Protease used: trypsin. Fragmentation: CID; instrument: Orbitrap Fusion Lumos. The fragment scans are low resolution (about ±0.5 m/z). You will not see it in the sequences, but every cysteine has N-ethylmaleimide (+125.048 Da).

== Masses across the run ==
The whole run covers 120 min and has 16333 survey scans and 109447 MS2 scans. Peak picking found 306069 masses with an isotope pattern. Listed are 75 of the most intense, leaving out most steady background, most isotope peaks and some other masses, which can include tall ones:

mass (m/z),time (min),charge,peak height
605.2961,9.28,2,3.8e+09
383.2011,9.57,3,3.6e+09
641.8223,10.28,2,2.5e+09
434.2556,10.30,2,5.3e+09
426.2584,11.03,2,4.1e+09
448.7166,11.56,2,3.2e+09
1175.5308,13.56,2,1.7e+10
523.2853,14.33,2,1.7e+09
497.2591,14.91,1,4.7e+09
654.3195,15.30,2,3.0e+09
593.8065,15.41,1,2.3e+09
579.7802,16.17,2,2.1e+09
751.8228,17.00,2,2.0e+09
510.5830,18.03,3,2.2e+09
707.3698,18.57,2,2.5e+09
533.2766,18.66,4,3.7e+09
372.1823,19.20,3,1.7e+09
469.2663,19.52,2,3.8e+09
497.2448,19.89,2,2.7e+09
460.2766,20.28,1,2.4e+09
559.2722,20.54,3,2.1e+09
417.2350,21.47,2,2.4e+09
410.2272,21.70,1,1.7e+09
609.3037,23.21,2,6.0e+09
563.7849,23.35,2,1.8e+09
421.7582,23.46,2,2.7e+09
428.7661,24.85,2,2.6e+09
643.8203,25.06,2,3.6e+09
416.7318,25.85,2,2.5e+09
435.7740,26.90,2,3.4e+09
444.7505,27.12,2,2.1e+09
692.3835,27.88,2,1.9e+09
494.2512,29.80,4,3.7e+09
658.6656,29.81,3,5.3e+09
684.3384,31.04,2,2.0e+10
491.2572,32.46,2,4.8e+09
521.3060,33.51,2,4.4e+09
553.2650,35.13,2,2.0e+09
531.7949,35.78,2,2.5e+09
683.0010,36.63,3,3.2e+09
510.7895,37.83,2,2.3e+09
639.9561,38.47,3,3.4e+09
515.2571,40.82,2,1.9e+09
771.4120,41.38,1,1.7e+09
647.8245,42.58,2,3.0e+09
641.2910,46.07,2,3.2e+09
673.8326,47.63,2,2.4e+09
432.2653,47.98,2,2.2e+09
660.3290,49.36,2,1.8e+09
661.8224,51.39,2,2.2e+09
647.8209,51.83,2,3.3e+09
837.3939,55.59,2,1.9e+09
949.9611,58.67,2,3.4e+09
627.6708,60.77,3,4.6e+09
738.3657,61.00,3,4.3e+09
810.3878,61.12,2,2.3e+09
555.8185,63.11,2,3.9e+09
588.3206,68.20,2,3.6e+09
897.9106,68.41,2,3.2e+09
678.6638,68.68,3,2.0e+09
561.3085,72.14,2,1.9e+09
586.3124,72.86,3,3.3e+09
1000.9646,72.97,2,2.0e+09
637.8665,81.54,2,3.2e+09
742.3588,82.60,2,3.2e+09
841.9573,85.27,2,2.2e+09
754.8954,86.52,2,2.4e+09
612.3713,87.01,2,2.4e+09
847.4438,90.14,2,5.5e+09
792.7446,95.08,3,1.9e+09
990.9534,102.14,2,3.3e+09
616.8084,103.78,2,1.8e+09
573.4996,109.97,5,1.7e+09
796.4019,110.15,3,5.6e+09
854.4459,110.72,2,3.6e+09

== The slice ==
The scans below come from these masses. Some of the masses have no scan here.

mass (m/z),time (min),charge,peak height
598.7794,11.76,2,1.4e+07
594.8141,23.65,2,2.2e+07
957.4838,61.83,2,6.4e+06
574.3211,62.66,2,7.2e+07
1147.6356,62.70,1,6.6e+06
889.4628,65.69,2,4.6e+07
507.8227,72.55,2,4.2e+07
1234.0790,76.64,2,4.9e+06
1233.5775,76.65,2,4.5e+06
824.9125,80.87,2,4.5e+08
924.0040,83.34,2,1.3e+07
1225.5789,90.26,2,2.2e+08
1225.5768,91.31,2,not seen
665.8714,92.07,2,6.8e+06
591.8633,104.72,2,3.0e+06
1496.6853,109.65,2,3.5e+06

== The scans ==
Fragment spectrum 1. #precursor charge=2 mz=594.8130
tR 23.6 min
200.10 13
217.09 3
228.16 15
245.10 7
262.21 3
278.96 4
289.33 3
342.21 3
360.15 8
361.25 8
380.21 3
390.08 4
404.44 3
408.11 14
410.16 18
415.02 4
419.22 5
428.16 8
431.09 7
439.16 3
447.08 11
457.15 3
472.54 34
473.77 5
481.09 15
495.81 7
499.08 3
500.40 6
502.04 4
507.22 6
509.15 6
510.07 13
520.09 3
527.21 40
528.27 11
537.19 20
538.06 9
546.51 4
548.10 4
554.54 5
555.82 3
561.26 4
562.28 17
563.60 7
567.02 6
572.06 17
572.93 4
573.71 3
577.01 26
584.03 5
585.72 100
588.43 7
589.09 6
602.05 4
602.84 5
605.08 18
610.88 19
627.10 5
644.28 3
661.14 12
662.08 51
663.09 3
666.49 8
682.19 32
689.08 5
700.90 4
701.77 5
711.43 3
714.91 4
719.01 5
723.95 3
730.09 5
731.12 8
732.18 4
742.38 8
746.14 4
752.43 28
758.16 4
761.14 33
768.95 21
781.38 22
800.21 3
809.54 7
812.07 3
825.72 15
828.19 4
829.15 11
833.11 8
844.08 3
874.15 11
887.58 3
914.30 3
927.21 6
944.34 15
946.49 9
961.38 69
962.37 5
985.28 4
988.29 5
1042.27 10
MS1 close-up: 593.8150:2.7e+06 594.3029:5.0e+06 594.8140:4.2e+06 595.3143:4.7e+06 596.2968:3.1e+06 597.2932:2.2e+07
Matches: {"NISLVGGTGDAGK": "99%"}
Matched peaks: a2 at 200.10; b2 at 228.16; y4 at 390.08; b4-H2O at 410.16; b4 at 428.16; y5 at 447.08; y11^2 at 481.09; b5-H2O at 509.15; b5-NH3 at 510.07; b5 at 527.21; b5+i at 528.27; y6 at 548.10; prec-H2O^2 at 585.72; y7 at 605.08; y8 at 662.08; y8+i at 663.09; b8 at 742.38; y9 at 761.14; b9-H2O at 781.38; y10 at 874.15; b10 at 914.30; y11-NH3 at 944.34; y11 at 961.38; y11+i at 962.37; b11 at 985.28; b12 at 1042.27

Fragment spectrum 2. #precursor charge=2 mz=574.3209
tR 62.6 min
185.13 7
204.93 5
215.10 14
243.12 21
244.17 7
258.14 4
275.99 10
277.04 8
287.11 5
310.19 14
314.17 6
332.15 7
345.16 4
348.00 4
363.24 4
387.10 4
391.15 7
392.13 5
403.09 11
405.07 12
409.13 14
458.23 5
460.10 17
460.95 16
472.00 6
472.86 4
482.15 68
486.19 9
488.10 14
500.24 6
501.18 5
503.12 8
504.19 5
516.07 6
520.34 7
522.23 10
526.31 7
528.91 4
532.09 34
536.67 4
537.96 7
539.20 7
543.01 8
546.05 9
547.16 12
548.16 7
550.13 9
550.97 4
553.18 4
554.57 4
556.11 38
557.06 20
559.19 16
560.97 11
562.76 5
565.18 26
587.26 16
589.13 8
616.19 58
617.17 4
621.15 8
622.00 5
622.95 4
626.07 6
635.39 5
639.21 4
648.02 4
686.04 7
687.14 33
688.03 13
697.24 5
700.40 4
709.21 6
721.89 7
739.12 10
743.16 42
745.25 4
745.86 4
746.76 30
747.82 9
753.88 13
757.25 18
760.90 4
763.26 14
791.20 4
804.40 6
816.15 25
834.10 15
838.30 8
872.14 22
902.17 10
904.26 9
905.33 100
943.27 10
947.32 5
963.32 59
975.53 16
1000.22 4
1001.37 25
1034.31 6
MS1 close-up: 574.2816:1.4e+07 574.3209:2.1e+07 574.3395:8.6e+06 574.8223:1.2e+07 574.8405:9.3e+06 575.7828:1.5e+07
Matches: {"ALFEAGVDVVK": "99%"}
Matched peaks: b3 at 332.15; y3 at 345.16; y4 at 460.10; y9^2 at 482.15; b5 at 532.09; y5 at 559.19; prec-H2O^2 at 565.18; b6 at 589.13; y6 at 616.19; y6+i at 617.17; y7 at 687.14; y7+i at 688.03; y8 at 816.15; b9 at 902.17; y9 at 963.32; b10 at 1001.37

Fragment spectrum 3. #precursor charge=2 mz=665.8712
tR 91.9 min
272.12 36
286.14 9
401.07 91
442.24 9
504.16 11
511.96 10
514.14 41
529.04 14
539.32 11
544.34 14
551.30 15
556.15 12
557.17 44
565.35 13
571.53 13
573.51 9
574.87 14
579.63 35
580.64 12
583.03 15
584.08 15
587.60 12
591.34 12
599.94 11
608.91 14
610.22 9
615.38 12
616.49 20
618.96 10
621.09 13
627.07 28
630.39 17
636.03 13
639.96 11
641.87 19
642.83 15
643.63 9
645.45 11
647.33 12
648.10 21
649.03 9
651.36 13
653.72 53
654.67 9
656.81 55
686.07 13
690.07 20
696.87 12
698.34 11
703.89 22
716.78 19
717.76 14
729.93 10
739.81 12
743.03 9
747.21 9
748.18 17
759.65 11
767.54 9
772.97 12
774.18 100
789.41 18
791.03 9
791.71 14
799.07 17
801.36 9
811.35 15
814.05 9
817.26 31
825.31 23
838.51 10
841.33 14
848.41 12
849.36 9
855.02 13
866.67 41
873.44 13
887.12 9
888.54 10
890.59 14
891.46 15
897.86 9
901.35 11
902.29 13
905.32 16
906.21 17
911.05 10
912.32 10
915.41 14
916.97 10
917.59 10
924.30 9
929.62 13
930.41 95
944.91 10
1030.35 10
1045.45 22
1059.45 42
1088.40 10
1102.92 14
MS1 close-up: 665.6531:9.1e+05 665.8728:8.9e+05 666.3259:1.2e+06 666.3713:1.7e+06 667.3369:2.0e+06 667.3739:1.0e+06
Matches: {"TAIDGVFILEPR": "99%"}
Matched peaks: y2 at 272.12; b3 at 286.14; y3 or b4 at 401.07; y4 at 514.14; b6 at 557.17; y10^2 at 579.63; y5-NH3 at 610.22; prec-H2O^2 at 656.81; y6 at 774.18; b8 at 817.26; y7 at 873.44; y8 at 930.41; y9 at 1045.45; b10 at 1059.45

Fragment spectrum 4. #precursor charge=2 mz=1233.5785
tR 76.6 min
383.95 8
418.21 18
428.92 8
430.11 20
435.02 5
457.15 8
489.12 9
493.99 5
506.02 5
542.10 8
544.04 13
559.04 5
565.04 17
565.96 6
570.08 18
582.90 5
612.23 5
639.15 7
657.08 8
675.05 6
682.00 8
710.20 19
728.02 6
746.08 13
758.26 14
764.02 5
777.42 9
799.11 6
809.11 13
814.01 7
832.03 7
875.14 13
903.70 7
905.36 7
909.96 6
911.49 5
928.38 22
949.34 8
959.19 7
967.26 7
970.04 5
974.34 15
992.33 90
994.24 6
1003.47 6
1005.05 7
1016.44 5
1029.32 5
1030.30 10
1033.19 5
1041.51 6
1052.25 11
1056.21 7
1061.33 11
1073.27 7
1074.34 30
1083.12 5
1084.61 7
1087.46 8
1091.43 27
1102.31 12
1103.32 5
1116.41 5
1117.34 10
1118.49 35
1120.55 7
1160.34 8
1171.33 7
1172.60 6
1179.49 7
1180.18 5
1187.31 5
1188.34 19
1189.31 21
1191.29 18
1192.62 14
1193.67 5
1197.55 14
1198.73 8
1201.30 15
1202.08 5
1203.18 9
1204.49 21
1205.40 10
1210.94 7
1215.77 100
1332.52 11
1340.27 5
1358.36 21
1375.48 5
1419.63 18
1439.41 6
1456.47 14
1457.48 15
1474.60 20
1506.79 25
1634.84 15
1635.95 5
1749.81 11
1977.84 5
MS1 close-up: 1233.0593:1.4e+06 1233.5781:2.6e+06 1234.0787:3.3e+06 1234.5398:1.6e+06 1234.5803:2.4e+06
Matches: {"QSSVSCDQSSQLVSM(+15.99)TLNPVSK": "99%"}
Matched peaks: b4-H2O at 383.95; y4 at 430.11; b5 at 489.12; y5 at 544.04; y13^2 at 710.20; y7 at 758.26; y8 at 905.36; y9-H2O at 974.34; y9 at 992.33; b9-H2O at 1029.32; b9-NH3 at 1030.30; y10-NH3 at 1074.34; y10 at 1091.43; b10-H2O at 1116.41; b10-NH3 at 1117.34; y11 at 1204.49; y11+i at 1205.40; y12 at 1332.52; b12-NH3 at 1358.36; b12 at 1375.48; y13 at 1419.63; b13-H2O at 1456.47; b13-NH3 at 1457.48; b13 at 1474.60; y14 at 1506.79; y15 at 1634.84; y15+i at 1635.95; y16 at 1749.81; y17 at 1977.84

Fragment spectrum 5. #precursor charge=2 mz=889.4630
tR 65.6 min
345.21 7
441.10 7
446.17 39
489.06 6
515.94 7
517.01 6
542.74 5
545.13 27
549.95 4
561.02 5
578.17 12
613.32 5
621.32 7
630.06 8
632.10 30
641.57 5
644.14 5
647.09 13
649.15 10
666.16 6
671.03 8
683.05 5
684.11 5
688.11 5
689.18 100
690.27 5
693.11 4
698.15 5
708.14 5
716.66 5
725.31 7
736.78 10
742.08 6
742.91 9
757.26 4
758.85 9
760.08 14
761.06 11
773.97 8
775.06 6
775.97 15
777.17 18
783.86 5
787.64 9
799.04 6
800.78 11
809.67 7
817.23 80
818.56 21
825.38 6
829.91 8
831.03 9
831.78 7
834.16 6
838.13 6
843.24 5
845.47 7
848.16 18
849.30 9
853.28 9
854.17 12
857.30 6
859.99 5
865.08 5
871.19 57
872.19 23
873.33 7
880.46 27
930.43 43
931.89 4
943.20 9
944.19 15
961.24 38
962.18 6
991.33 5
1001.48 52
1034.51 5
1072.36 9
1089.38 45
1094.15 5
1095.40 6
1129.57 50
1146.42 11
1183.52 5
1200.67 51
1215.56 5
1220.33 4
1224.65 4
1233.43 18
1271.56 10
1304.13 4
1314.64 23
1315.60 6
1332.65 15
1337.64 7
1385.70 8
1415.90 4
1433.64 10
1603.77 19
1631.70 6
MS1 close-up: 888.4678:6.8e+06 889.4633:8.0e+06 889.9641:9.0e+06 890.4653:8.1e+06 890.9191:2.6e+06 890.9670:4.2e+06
Matches: {"AAYSNAAQALQGSVTGLR": "99%"}
Matched peaks: y3 at 345.21; y4 at 446.17; b5-H2O at 489.06; y5 at 545.13; b6-NH3 at 561.02; b6 at 578.17; b7-NH3 or y6 at 632.10; b7 at 649.15; y7 at 689.18; y7+i at 690.27; y15^2 at 736.78; b8-NH3 at 760.08; b8 at 777.17; y8 at 817.23; y16^2 at 818.56; b9 at 848.16; b9+i at 849.30; y17^2 at 854.17; prec-H2O^2 at 880.46; y9 at 930.43; b10-H2O at 943.20; b10-NH3 at 944.19; b10 at 961.24; b10+i at 962.18; y10 at 1001.48; b11-NH3 at 1072.36; b11 at 1089.38; y11 at 1129.57; b12 at 1146.42; y12-NH3 at 1183.52; y12 at 1200.67; b13-H2O at 1215.56; b13 at 1233.43; y13 at 1271.56; b14-H2O at 1314.64; b14 at 1332.65; y14 at 1385.70; b15 at 1433.64; b17 at 1603.77

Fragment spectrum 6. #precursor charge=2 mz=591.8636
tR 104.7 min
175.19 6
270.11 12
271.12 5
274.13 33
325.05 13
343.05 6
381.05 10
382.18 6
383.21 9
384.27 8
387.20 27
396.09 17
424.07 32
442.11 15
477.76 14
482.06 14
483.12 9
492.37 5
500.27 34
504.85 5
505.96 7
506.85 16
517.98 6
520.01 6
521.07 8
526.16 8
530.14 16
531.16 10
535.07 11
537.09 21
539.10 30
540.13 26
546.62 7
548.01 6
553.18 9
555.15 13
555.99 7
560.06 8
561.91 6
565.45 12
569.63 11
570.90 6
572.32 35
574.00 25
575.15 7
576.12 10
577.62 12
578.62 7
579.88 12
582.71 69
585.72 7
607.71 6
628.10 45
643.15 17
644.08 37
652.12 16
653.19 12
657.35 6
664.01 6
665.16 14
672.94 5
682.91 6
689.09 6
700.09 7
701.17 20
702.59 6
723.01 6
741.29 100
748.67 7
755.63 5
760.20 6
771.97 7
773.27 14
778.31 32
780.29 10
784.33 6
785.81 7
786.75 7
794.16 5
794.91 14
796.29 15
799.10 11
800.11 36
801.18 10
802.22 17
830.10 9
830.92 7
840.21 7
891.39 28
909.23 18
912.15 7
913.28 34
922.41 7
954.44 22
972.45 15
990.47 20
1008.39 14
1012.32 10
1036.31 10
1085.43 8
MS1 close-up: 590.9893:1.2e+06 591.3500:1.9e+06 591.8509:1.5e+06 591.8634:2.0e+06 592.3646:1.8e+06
Matches: {"EVNVLQLIVR": "99%"}
Matched peaks: y2 at 274.13; b3-H2O at 325.05; b3 at 343.05; y3 at 387.20; b4-H2O at 424.07; b4 at 442.11; y8^2 at 477.76; y4 at 500.27; b5-H2O at 537.09; b5 at 555.15; prec-H2O^2 at 582.71; y5 at 628.10; b6-H2O at 665.16; y6 at 741.29; b7-H2O at 778.31; b7 at 796.29; b8-H2O at 891.39; b8 at 909.23; y8 at 954.44; b9-H2O at 990.47; b9 at 1008.39

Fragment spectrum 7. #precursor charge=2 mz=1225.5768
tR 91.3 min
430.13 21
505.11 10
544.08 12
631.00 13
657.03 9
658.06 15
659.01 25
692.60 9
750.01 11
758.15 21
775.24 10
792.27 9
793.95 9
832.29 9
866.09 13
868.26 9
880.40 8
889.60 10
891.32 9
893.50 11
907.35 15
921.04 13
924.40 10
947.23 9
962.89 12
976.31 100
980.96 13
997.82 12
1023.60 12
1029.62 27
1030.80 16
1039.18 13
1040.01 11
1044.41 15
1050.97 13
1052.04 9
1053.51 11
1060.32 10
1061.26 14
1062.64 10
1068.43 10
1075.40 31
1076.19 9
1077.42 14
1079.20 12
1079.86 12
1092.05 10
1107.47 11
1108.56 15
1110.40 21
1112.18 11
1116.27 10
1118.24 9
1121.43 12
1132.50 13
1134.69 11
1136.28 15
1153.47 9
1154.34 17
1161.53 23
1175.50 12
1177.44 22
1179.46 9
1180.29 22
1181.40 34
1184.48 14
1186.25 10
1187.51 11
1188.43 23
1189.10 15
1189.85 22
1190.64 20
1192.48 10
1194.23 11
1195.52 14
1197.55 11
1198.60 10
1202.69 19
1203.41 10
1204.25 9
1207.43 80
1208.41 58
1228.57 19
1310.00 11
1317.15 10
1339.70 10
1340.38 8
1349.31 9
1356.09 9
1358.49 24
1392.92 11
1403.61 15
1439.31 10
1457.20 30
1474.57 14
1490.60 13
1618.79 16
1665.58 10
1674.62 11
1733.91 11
Against scan 4, the neutral mass is about 16.00 Da lighter. Recurring here: that scan's b13, y4, y5 and y7. Moved by the same mass: scan 4's y9 to 976.31, y10 to 1075.40, y11 to 1188.43, y13 to 1403.61, y14 to 1490.60.
Matches: {"QSSVSCDQSSQLVSMTLNPVSK": "99%"}
Matched peaks: y4 at 430.13; y5 at 544.08; y6 at 657.03; y7 at 758.15; b7 at 832.29; y9 at 976.31; y10 at 1075.40; b10-H2O at 1116.27; y21^2 at 1161.53; y11 at 1188.43; y13 at 1403.61; b13 at 1474.57; y14 at 1490.60; y15 at 1618.79; b15-H2O at 1674.62

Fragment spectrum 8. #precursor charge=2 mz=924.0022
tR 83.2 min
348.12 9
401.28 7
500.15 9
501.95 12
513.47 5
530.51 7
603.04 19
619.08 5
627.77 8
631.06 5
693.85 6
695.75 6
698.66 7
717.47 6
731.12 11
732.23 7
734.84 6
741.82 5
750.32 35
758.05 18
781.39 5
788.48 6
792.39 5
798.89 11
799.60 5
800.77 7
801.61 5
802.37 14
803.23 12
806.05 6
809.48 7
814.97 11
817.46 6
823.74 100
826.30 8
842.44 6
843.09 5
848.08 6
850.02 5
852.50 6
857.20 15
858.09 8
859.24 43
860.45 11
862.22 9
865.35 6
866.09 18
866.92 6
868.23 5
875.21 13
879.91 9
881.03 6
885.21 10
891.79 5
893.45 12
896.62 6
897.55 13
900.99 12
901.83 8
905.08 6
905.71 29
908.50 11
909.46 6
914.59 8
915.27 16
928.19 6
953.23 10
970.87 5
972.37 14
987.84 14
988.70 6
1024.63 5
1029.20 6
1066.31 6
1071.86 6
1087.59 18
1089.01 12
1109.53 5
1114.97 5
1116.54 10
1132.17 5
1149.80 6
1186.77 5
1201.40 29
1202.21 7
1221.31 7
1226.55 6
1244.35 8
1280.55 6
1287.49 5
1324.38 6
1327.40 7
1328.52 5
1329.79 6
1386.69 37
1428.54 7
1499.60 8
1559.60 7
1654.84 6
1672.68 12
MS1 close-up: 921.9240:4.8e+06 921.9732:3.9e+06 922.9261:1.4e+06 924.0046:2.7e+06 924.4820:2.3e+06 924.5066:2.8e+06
Matches: {"TVFIGQNDIQQTTLLR": "99%"}
Matched peaks: b3 at 348.12; b5-H2O at 500.15; y4 at 501.95; y5 at 603.04; y12^2 at 693.85; y6 at 731.12; y13^2 at 750.32; y14-H2O^2 at 814.97; y14^2 at 823.74; b8-H2O at 857.20; y7 at 859.24; b8 at 875.21; prec-H2O^2 at 914.59; y8 at 972.37; y9 at 1087.59; b10 at 1116.54; y10 at 1201.40; y10+i at 1202.21; b11-H2O at 1226.55; b11 at 1244.35; b12-H2O at 1327.40; y12 at 1386.69; b13-H2O at 1428.54; y13 at 1499.60; b14 at 1559.60; b15 at 1672.68

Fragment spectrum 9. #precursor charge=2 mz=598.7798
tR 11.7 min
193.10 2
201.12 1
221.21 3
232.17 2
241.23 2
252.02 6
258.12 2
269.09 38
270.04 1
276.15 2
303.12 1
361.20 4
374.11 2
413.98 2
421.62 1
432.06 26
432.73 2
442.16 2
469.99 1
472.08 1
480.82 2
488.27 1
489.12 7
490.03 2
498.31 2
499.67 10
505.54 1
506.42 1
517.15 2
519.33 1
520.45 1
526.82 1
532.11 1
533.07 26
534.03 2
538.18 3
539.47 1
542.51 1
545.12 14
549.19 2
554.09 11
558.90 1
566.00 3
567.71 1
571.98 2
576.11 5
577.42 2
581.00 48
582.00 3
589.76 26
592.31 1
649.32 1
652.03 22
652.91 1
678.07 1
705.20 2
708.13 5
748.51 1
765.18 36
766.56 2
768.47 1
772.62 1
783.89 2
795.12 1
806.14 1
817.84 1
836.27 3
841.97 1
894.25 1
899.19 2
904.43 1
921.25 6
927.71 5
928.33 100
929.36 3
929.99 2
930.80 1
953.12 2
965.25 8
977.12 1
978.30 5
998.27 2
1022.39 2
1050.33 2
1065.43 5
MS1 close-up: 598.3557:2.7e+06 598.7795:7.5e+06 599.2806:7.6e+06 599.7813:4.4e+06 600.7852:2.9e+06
Matches: {"MHYLYQEGR": "99%"}
Matched peaks: y2 at 232.17; b2 at 269.09; y3 at 361.20; b3 at 432.06; y4 at 489.12; y4+i at 490.03; a4 at 517.15; y8^2 at 533.07; b4 at 545.12; prec-H2O^2 at 589.76; y5 at 652.03; y5+i at 652.91; b5 at 708.13; y6 at 765.18; b6 at 836.27; y7 at 928.33; y7+i at 929.36; b7 at 965.25; b8 at 1022.39; y8 at 1065.43

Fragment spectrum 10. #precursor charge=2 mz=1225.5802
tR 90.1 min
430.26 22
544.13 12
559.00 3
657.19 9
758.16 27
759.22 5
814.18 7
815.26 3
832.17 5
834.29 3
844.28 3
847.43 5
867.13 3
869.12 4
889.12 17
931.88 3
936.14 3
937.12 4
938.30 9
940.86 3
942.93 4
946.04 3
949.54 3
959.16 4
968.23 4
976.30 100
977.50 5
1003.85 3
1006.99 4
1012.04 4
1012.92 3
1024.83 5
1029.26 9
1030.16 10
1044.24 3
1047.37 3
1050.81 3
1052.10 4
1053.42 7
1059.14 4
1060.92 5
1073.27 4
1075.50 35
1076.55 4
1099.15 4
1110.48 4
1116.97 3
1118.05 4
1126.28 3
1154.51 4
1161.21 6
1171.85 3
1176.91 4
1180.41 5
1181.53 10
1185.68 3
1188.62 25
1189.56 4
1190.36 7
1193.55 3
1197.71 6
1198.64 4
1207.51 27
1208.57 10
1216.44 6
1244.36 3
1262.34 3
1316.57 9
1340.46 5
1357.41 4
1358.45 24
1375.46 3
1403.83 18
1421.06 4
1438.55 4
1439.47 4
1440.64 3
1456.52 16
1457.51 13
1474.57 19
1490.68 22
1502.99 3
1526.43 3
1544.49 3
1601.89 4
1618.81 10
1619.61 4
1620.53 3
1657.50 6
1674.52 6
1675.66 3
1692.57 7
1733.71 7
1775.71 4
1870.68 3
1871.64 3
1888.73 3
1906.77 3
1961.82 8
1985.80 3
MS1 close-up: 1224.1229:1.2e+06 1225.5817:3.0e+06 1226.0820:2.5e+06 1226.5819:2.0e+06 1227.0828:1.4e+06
Same precursor as scan 7. Shared peaks include that scan's y6, y7, y9, y10, y11, y13, y14 and y15.
Matches: {"QSSVSCDQSSQLVSMTLNPVSK": "99%"}
Matched peaks: y4 at 430.26; y5 at 544.13; y6 at 657.19; y7 at 758.16; y7+i at 759.22; b7-H2O at 814.18; b7 at 832.17; y8 at 889.12; y9 at 976.30; b9-H2O at 1029.26; b9-NH3 at 1030.16; b9 at 1047.37; y10 at 1075.50; y10+i at 1076.55; y11 at 1188.62; y11+i at 1189.56; b11-H2O at 1244.36; b11 at 1262.34; y12 at 1316.57; b12-H2O at 1357.41; b12-NH3 at 1358.45; b12 at 1375.46; y13 at 1403.83; b13-H2O at 1456.52; b13 at 1474.57; y14 at 1490.68; b14-NH3 at 1544.49; y15 at 1618.81; y15+i at 1619.61; b15-H2O at 1674.52; b15 at 1692.57; y16 at 1733.71; b16-H2O at 1775.71; b17-H2O at 1888.73; b17 at 1906.77; y17 at 1961.82

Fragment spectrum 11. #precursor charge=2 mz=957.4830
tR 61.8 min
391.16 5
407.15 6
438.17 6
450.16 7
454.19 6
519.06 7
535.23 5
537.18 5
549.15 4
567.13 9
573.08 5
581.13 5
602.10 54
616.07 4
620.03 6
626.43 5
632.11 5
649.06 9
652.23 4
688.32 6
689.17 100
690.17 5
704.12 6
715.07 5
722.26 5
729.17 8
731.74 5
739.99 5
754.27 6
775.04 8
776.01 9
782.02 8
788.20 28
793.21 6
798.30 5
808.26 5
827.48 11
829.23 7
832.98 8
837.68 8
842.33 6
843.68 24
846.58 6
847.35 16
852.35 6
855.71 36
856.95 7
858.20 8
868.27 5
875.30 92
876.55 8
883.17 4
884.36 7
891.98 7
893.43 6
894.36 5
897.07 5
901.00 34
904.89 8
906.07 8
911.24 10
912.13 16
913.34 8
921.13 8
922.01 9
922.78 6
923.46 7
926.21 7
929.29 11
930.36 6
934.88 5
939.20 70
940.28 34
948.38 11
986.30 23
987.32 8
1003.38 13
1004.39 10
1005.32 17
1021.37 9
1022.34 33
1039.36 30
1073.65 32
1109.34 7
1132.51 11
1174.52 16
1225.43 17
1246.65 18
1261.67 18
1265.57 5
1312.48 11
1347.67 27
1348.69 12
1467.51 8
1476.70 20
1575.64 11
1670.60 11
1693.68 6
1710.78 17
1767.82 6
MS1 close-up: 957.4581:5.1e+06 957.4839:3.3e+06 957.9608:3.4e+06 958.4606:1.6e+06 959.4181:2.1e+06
Matches: {"LPQVETNEQPENQFLK": "99%"}
Matched peaks: y3 at 407.15; b4 at 438.17; y4 at 535.23; b5-H2O at 549.15; b5 at 567.13; y5 at 649.06; a7 at 754.27; y13^2 at 788.20; y14^2 at 852.35; y7 at 875.30; b8-H2O at 893.43; y15^2 at 901.00; b8 at 911.24; prec-H2O^2 at 948.38; y8 at 1003.38; y8+i at 1004.39; b9-H2O at 1021.37; b9-NH3 at 1022.34; b9 at 1039.36; y9 at 1132.51; y10 at 1246.65; b11 at 1265.57; y11 at 1347.67; y11+i at 1348.69; y12 at 1476.70; y13 at 1575.64; b15 at 1767.82

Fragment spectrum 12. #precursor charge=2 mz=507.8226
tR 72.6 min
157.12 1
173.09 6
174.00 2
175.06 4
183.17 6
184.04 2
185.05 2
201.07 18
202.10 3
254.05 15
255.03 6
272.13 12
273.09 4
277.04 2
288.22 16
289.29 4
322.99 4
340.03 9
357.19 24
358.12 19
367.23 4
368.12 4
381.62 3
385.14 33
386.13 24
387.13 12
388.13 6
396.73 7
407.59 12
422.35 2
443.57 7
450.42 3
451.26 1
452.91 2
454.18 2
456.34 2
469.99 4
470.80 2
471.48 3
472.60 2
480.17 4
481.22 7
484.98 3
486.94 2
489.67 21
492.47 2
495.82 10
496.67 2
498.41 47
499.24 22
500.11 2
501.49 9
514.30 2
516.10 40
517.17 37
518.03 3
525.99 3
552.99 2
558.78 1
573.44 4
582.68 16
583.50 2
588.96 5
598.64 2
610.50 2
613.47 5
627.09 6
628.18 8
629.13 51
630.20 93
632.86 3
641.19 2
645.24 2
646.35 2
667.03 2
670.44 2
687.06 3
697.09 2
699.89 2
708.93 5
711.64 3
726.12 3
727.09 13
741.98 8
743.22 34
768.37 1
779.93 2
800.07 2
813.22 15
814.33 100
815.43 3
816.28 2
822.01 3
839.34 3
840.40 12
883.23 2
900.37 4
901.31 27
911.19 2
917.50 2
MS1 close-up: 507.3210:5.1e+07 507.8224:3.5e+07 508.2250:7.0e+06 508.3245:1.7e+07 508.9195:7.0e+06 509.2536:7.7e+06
Matches: {"ASLLLDLIR with an M+1 precursor": "99%"}
Matched peaks: y1 at 175.06; b3-H2O at 254.05; b3 at 272.13; y2 at 288.22; a4 at 357.19; b4-H2O at 367.23; b4 at 385.14; b5-H2O at 480.17; prec-H2O^2 at 498.41; y4 at 516.10; b6 at 613.47; y5 at 629.13; b8 at 839.34

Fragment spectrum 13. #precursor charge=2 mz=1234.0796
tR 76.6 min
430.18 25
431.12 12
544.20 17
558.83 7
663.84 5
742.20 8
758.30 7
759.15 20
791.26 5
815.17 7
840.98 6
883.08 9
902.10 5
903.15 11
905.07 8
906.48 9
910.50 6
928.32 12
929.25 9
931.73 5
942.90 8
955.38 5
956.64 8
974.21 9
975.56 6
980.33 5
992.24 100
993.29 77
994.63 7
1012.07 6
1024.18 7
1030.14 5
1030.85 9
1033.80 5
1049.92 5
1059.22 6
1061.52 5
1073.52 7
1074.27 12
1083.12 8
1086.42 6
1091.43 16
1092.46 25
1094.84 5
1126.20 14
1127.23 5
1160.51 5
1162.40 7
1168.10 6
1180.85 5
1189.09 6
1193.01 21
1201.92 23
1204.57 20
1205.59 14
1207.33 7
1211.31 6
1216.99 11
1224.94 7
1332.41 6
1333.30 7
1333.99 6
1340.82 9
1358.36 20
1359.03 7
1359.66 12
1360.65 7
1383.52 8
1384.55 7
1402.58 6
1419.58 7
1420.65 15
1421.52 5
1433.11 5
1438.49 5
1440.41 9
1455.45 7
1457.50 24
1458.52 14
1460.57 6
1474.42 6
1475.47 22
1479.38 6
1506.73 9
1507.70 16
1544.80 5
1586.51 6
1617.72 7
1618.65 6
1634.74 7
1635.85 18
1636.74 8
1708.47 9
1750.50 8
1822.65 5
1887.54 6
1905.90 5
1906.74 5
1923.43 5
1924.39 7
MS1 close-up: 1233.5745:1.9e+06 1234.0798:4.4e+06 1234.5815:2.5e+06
Matches: {"QSSVSCDQSSQLVSM(+15.99)TLNPVSK with an M+1 precursor": "55%", "QSSVSCDQSSQ(+0.98)LVSM(+15.99)TLNPVSK": "40%"}
Matched peaks (first sequence): y4 at 430.18; y5 at 544.20; y7 at 758.30; b7-NH3 at 815.17; y9 at 992.24; y9+i at 993.29; y10 at 1091.43; y20^2 at 1126.20; y11 at 1204.57; y11+i at 1205.59; b12-NH3 at 1358.36; y13-NH3 at 1402.58; y13 at 1419.58; b13-NH3 at 1457.50; b13-NH3+i at 1458.52; b13 at 1474.42; y14 at 1506.73; y15-NH3 at 1617.72; y15-NH3+i at 1618.65; y15 at 1634.74; b15 at 1708.47

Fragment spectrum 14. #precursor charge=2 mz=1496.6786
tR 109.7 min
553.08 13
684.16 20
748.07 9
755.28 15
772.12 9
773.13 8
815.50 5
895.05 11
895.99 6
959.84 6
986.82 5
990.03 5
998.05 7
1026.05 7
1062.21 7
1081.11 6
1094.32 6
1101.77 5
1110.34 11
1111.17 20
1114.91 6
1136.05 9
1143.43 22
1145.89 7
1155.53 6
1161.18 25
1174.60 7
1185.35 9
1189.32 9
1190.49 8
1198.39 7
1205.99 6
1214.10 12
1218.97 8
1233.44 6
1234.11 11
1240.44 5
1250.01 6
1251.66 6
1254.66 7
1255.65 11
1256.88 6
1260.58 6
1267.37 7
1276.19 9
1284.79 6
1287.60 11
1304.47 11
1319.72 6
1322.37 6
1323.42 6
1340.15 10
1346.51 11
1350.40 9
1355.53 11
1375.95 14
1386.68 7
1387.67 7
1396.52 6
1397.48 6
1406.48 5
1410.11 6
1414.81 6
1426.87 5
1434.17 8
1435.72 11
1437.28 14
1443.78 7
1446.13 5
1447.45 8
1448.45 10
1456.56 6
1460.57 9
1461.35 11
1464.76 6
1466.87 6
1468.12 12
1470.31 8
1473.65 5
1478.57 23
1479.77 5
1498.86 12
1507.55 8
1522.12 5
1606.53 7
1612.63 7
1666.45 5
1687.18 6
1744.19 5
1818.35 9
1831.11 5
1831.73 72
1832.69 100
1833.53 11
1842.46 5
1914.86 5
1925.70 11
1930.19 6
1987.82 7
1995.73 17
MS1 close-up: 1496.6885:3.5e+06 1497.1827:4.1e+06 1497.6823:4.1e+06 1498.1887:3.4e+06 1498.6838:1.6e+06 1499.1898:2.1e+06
Matches: {"QIAQEMAPQYPEVTTDYMFVDNAAMK with an M+1 precursor": "45%", "QIAQEMAPQYPEVTTDYMFVDN(+0.98)AAMK": "30%", "Q(+0.98)IAQEMAPQYPEVTTDYMFVDNAAMK": "5%"}
Matched peaks (first sequence): b5-NH3 at 553.08; b6-NH3 at 684.16; y7 at 748.07; b7-NH3 at 755.28; b7 at 772.12; y17^2 at 998.05; y19^2 at 1110.34; b10-NH3 at 1143.43; y10 at 1189.32; y10+i at 1190.49; b11-NH3 at 1240.44; y22^2 at 1276.19; y11-NH3 at 1287.60; y11 at 1304.47; y23^2 at 1340.15; b12 at 1386.68; y12-H2O at 1387.67; y16 at 1831.73; y16+i at 1832.69

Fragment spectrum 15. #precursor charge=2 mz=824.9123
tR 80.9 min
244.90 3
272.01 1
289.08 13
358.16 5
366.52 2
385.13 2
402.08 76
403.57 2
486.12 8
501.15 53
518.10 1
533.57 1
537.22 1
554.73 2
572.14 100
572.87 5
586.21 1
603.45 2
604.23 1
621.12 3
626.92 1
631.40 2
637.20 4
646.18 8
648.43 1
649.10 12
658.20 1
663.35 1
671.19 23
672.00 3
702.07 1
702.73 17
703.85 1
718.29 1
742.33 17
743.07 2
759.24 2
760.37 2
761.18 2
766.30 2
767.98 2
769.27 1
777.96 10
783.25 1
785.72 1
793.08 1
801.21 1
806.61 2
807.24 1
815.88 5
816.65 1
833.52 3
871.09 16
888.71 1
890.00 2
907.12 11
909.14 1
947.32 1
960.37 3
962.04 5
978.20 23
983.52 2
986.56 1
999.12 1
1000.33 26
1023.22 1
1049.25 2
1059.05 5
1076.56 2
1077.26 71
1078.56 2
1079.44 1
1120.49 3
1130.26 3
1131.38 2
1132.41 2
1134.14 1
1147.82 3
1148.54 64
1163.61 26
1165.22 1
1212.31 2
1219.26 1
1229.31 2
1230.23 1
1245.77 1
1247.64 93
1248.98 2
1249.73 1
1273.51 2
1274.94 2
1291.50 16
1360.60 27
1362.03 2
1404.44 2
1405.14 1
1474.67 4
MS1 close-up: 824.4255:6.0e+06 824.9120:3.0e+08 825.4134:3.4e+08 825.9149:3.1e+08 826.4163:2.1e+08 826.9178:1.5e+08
Matches: unidentified

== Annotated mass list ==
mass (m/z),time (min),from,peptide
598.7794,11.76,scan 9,MHYLYQEGR
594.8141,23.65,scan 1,NISLVGGTGDAGK
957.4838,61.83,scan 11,LPQVETNEQPENQFLK
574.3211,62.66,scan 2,ALFEAGVDVVK
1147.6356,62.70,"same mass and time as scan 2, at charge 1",ALFEAGVDVVK
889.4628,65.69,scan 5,AAYSNAAQALQGSVTGLR
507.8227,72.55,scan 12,ASLLLDLIR with an M+1 precursor
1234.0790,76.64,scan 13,QSSVSCDQSSQLVSM(+15.99)TLNPVSK with an M+1 precursor (uncertain)
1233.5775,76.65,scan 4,QSSVSCDQSSQLVSM(+15.99)TLNPVSK
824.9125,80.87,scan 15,not assigned
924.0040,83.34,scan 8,TVFIGQNDIQQTTLLR
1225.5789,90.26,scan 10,QSSVSCDQSSQLVSMTLNPVSK
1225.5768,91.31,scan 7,QSSVSCDQSSQLVSMTLNPVSK
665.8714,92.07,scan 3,TAIDGVFILEPR
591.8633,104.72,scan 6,EVNVLQLIVR
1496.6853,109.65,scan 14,QIAQEMAPQYPEVTTDYMFVDNAAMK with an M+1 precursor (only a guess)